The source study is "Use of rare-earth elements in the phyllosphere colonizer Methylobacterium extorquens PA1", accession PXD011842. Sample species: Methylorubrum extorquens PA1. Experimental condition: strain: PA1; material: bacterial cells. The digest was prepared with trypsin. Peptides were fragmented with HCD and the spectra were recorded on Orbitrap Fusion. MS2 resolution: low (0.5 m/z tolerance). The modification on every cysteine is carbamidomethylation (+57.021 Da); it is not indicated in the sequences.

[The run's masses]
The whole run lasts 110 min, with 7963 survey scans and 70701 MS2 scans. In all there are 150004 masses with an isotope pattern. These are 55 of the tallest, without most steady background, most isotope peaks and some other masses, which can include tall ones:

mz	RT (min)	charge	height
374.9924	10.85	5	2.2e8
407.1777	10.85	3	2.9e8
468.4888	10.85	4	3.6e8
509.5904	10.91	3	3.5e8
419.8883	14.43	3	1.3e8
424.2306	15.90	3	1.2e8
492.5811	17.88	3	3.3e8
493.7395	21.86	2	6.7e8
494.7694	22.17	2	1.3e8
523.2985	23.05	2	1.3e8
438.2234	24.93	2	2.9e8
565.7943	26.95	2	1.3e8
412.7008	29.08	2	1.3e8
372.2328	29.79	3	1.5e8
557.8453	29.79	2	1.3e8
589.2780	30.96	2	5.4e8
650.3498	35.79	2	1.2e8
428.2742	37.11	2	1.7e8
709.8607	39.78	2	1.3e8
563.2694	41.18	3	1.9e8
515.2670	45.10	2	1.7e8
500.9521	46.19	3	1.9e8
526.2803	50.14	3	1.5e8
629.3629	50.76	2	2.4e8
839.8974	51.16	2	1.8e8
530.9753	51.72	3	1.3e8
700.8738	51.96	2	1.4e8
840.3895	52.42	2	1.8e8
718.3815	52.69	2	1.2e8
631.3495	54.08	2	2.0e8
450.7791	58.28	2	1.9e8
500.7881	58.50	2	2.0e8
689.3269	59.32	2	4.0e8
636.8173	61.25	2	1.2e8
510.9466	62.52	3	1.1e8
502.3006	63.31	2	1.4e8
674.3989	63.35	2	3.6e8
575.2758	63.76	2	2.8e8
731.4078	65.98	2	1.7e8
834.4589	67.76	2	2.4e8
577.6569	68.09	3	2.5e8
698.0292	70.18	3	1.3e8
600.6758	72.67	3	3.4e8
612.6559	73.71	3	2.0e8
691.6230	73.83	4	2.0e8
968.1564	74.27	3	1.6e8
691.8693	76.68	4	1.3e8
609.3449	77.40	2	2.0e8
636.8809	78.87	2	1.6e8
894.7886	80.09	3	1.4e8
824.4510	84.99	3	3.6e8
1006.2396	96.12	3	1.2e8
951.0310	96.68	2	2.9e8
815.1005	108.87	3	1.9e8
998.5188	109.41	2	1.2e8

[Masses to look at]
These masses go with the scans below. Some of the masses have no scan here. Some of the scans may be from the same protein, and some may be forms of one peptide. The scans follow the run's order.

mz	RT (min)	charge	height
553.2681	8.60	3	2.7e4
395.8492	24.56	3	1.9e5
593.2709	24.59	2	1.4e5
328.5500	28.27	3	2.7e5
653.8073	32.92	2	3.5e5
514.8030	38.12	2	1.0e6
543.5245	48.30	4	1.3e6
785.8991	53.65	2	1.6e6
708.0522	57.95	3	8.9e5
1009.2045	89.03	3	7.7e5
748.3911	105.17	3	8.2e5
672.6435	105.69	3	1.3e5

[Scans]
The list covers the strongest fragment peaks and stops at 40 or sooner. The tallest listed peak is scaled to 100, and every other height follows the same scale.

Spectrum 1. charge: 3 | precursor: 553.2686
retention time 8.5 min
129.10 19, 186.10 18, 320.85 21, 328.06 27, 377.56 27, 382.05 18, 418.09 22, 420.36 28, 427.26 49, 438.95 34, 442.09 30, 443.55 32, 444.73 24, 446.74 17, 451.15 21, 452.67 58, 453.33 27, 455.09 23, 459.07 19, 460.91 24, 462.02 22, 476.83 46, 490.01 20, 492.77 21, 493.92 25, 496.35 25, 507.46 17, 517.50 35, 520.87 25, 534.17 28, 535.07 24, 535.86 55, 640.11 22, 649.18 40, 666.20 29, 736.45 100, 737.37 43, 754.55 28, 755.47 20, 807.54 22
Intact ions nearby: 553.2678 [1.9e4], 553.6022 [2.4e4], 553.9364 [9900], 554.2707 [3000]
Peaks accounted for:
420.36: y4
534.17: y5 +N
649.18: y6 +D
736.45: y7 +S
807.54: y8 +A
452.67: y9^2 +P
666.20: y14^2
186.10: b2 +GK
129.10: b3^2 +A
328.06: b4 +A
320.85: b8^2
754.55: b9 +N
377.56: b9^2
496.35: b12-18^2
737.37: y7 isotope
Best match: GKAAPSGANPASDNSGTR, high
Source protein: Uncharacterized protein (KEC54_15680, A0AAX3W957, Methylorubrum extorquens)

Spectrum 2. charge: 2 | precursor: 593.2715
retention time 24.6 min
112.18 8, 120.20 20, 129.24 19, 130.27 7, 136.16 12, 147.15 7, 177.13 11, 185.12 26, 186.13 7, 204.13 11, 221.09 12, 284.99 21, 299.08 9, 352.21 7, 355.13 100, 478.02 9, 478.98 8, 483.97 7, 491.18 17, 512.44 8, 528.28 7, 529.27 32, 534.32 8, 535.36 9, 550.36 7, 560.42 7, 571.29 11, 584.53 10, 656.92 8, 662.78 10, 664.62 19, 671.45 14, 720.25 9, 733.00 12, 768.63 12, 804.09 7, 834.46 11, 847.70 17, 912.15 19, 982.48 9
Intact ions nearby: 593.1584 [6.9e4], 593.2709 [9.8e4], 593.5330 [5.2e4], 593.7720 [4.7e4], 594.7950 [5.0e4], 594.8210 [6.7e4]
Peaks accounted for:
147.15: y1 +K
204.13: y2 +G
534.32: y5 +SNE
671.45: y6 +H
834.46: y7 +Y
352.21: b3 +GFF
982.48: b8
129.24: y1-18
177.13: a2
584.53: prec-18^2
120.20: imm F
136.16: imm Y
Best match: GFFYHSNEGK, high
Source protein: Ubiquinol-cytochrome C reductase (BK022_24800, A0A1S1P0I2, Methylorubrum extorquens)

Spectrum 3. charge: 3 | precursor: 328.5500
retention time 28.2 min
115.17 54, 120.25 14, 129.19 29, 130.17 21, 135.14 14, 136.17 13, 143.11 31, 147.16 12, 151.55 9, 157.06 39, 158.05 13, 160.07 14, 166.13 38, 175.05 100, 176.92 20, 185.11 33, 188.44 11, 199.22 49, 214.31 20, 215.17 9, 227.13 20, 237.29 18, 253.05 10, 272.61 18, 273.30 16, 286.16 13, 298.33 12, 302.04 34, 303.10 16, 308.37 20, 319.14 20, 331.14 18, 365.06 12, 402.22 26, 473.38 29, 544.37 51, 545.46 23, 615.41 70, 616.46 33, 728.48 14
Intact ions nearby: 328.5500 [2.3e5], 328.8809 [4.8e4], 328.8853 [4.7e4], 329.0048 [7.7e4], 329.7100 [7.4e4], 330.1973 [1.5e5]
Peaks accounted for:
175.05: y1 +R
402.22: y3 +VK
473.38: y4 +A
237.29: y4^2
544.37: y5 +A
272.61: y5^2
615.41: y6 +A
308.37: y6^2
728.48: y7 +L
365.06: y7^2
143.11: b2 +AA
157.06: y1-18
286.16: y2-17
115.17: a2
545.46: y5 isotope
616.46: y6 isotope
Best match: AALLAAAVKR, high
Source protein: Uncharacterized protein (KEC54_15680, A0AAX3W957, Methylorubrum extorquens)

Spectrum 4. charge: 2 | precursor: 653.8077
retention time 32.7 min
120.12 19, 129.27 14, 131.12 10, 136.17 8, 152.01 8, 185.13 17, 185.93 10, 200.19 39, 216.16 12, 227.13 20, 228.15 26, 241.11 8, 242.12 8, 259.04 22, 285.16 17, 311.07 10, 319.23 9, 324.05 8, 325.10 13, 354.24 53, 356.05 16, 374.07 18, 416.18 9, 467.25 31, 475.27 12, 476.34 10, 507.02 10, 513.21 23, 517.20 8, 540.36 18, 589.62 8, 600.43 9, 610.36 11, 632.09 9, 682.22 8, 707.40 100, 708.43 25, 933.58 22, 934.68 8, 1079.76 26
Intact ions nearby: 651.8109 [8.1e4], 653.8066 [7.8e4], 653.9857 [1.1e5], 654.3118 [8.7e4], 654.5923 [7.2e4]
Peaks accounted for:
319.23: y2 +HY
416.18: y3 +P
513.21: y4 +P
610.36: y5 +P
707.40: y6 +P
354.24: y6^2
933.58: y8 +PE
467.25: y8^2
374.07: b5
600.43: b7 +PE
228.15: b3-18
285.16: b4-18
356.05: b5-18
131.12: a2
136.17: imm Y
708.43: y6 isotope
934.68: y8 isotope
Best match: SASGAPEPPPPHY, high
Source protein: Protein SlyX homolog (slyX, B7KT65, Methylorubrum extorquens)

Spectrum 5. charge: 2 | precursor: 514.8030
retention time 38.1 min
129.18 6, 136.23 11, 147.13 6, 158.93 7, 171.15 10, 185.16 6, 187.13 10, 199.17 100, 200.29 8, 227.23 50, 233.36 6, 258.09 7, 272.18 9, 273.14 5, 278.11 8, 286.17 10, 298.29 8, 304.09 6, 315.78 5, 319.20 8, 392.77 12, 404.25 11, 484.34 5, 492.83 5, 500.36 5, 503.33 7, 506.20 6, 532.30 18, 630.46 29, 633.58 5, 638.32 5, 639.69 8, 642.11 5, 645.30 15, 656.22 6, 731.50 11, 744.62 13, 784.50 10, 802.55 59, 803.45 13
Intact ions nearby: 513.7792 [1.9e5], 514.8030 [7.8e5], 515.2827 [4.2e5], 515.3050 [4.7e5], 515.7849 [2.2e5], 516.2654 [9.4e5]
Peaks accounted for:
147.13: y1 +K
404.25: y4 +SGI
630.46: y6 +PE
315.78: y6^2
731.50: y7 +T
802.55: y8 +A
227.23: b2 +LL
298.29: b3 +A
129.18: y1-18
784.50: y8-18
392.77: y8-18^2
199.17: a2
803.45: y8 isotope
Best match: LLATPESGIK, high
Source protein: ABC transporter substrate-binding protein (BK022_06645, A0A1S1P7X0, Methylorubrum extorquens)

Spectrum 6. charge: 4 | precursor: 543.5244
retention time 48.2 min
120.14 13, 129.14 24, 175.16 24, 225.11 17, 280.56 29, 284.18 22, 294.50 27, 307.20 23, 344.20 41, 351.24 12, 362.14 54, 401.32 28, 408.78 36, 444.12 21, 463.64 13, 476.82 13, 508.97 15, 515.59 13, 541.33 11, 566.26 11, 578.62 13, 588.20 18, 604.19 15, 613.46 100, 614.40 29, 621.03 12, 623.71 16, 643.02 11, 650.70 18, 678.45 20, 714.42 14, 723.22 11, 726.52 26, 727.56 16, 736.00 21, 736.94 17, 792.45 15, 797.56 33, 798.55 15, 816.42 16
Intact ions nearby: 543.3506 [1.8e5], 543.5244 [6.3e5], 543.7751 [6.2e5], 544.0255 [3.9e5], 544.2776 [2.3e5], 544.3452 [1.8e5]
Peaks accounted for:
175.16: y1 +R
401.32: y3 +LI
613.46: y5 +PD
307.20: y5^2
726.52: y6 +L
797.56: y7 +A
578.62: y10^2 +DDK
643.02: y11^2 +E
678.45: y12^2 +A
736.00: y13^2 +D
792.45: y14^2 +L
225.11: b2 +SH
362.14: b3 +H
588.20: b5 +PE
351.24: b6^2 +L
816.42: b7 +D
408.78: b7^2
508.97: b9^2 +AE
566.26: b10^2 +D
623.71: b11^2 +D
723.22: b13^2 +KA
344.20: b3-18
714.42: b13-18^2
614.40: y5 isotope
727.56: y6 isotope
798.55: y7 isotope
Best match: SHHPELDAEDDKALPDLIR, high
Source protein: Uncharacterized protein (KEC54_15680, A0AAX3W957, Methylorubrum extorquens)

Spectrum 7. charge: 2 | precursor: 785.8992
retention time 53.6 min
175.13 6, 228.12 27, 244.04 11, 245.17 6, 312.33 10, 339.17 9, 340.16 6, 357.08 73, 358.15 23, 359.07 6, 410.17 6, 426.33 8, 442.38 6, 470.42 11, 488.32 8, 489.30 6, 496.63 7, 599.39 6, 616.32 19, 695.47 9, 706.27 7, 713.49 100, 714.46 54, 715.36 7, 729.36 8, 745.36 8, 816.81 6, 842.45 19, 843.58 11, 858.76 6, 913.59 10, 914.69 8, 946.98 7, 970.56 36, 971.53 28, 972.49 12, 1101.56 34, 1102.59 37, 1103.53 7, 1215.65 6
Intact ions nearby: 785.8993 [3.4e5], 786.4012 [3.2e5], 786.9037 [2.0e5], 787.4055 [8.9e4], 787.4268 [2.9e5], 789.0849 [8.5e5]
Peaks accounted for:
175.13: y1 +R
616.32: y6
713.49: y7 +P
842.45: y8 +E
913.59: y9 +A
970.56: y10 +G
1101.56: y11 +M
228.12: b2 +IN
470.42: b4 +EI
729.36: b7 +MGA
695.47: y7-18
339.17: b3-18
442.38: a4
357.08: b3 or y7^2
714.46: y7 isotope
843.58: y8 isotope
971.53: y10 isotope
Best match: INEIMGAEPPGSSLR, high
Source protein: Heme biosynthesis protein HemY (BK022_17615, A0A1S1NY36, Methylorubrum extorquens)

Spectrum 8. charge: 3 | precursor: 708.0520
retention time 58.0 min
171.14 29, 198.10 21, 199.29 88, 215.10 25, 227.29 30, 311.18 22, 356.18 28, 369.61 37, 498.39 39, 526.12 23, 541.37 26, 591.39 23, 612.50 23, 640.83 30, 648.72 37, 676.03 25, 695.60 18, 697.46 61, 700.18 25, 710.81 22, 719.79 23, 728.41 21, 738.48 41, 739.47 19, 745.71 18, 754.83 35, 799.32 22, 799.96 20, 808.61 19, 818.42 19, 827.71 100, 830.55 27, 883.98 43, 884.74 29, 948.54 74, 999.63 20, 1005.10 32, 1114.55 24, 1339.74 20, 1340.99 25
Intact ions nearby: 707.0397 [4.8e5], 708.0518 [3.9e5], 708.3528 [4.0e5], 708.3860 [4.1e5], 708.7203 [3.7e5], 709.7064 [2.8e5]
Peaks accounted for:
728.41: y7
999.63: y10 +AEA
1114.55: y11 +D
1339.74: y13 +PK
719.79: y14^2 +V
827.71: y17^2 +GGT
883.98: y18^2 +L
948.54: y19^2 +E
1005.10: y20^2 +L
227.29: b2 +IL
356.18: b3 +E
526.12: b5 +LG
818.42: y17-18^2
199.29: a2
799.32: y8 or y16^2
Best match: ILELGGTVPKDAEAGPDALQK, high
Source protein: Tripartite tricarboxylate transporter substrate binding protein BugD (KEC54_07600, A0AAX3WKJ7, Methylorubrum extorquens)

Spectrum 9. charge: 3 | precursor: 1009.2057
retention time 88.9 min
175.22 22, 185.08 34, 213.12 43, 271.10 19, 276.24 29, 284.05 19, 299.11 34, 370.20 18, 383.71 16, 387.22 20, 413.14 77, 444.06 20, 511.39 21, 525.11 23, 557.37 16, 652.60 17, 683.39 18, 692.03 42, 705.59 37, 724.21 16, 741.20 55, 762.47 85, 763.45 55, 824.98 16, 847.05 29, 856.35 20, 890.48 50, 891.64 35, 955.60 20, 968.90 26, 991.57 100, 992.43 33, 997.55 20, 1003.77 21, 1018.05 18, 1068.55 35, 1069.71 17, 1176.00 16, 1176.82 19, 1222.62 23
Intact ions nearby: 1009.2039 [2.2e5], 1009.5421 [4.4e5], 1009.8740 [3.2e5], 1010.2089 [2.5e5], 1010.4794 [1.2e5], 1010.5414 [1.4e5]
Peaks accounted for:
175.22: y1 +R
276.24: y2 +T
705.59: y7
762.47: y8 +G
890.48: y10 +GA
991.57: y11 +T
724.21: y15^2
213.12: b2 +IV
284.05: b3 +A
413.14: b4 +E
856.35: b8
955.60: b9 +V
741.20: b14^2
847.05: b16^2 +VI
968.90: b18^2 +EN
1018.05: b19^2 +V
185.08: a2
1068.55: b10 or b20^2
891.64: y10 isotope
992.43: y11 isotope
Best match: IVAEPMSQVLGQQVVIENVTGAGGTTGITR, fairly high
Source protein: Tripartite tricarboxylate transporter substrate binding protein BugD (KEC54_07600, A0AAX3WKJ7, Methylorubrum extorquens)

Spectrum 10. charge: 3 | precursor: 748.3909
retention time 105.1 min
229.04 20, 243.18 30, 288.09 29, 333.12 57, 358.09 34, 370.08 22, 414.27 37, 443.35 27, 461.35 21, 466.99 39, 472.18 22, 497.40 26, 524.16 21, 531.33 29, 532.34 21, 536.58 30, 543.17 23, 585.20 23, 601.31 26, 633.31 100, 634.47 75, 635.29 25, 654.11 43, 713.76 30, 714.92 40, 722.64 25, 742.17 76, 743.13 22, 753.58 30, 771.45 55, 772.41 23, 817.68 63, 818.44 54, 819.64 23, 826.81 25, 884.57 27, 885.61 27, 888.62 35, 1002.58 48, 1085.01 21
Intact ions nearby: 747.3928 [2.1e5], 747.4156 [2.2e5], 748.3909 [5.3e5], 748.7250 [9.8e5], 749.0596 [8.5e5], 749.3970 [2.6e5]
Peaks accounted for:
333.12: y2 +WK
461.35: y3 +Q
633.31: y5 +TA
817.68: y7 +AI
888.62: y8 +A
1002.58: y9 +N
472.18: b4
601.31: b5 +E
771.45: b7 +AV
884.57: b8 +I
713.76: b13^2
443.35: y3-18
772.41: b7 isotope
Best match: LTEQEAVIEDLNAAITAQWK, high
Source protein: Protein SlyX homolog (slyX, B7KT65, Methylorubrum extorquens)

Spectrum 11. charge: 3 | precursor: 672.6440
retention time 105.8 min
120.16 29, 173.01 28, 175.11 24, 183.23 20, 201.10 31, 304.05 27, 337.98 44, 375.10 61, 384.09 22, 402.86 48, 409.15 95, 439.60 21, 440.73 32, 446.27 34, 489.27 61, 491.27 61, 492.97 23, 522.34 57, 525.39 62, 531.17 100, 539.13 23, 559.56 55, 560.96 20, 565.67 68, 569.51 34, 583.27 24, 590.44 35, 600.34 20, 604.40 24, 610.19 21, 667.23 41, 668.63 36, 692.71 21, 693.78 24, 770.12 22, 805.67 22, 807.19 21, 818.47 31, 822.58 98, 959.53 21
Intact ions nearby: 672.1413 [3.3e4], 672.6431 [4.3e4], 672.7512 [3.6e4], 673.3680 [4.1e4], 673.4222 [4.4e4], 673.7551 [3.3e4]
Peaks accounted for:
175.11: y1 +R
807.19: y6
590.44: y9^2 +ENE
201.10: b2 +EA
173.01: a2
120.16: imm F
Best match: EAVTAFFAENEGM[Oxidation]WELR, low; or IASGQVETM[Oxidation]MVGGSYNAER, very low
More than one sequence is compatible with the scan.
Source protein: Catalase (TK0001_5346, A0A2N9AX68, Methylorubrum extorquens), if the peptide is right

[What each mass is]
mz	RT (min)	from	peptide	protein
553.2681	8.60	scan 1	GKAAPSGANPASDNSGTR	Uncharacterized protein (A0AAX3W957)
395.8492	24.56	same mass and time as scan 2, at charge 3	GFFYHSNEGK	Ubiquinol-cytochrome C reductase (A0A1S1P0I2)
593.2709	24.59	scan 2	GFFYHSNEGK	Ubiquinol-cytochrome C reductase (A0A1S1P0I2)
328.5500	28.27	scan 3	AALLAAAVKR	Uncharacterized protein (A0AAX3W957)
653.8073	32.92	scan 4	SASGAPEPPPPHY	slyX
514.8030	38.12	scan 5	LLATPESGIK	ABC transporter substrate-binding protein (A0A1S1P7X0)
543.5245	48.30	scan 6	SHHPELDAEDDKALPDLIR	Uncharacterized protein (A0AAX3W957)
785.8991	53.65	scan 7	INEIMGAEPPGSSLR	Heme biosynthesis protein HemY (A0A1S1NY36)
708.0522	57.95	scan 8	ILELGGTVPKDAEAGPDALQK	Tripartite tricarboxylate transporter substrate binding protein BugD (A0AAX3WKJ7)
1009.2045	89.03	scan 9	IVAEPMSQVLGQQVVIENVTGAGGTTGITR	Tripartite tricarboxylate transporter substrate binding protein BugD (A0AAX3WKJ7)
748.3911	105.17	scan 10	LTEQEAVIEDLNAAITAQWK	slyX
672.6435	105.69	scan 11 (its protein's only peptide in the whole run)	EAVTAFFAENEGM[Oxidation]WELR (only a guess)	Catalase (A0A2N9AX68), if the peptide is right (rests on one peptide)

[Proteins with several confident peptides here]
- Scans 1, 3 and 6: 3 peptides of Uncharacterized protein (KEC54_15680, A0AAX3W957, Methylorubrum extorquens). These scans cover residues 23-41, 63-80 and 83-92 of its 170 residues.
- Scans 4 and 10: 2 peptides of Protein SlyX homolog (slyX, B7KT65, Methylorubrum extorquens). These scans cover residues 18-37 and 60-72 of its 72 residues.
- Scans 8 and 9: 2 peptides of Tripartite tricarboxylate transporter substrate binding protein BugD (KEC54_07600, A0AAX3WKJ7, Methylorubrum extorquens). These scans cover residues 46-75 and 282-302 of its 323 residues.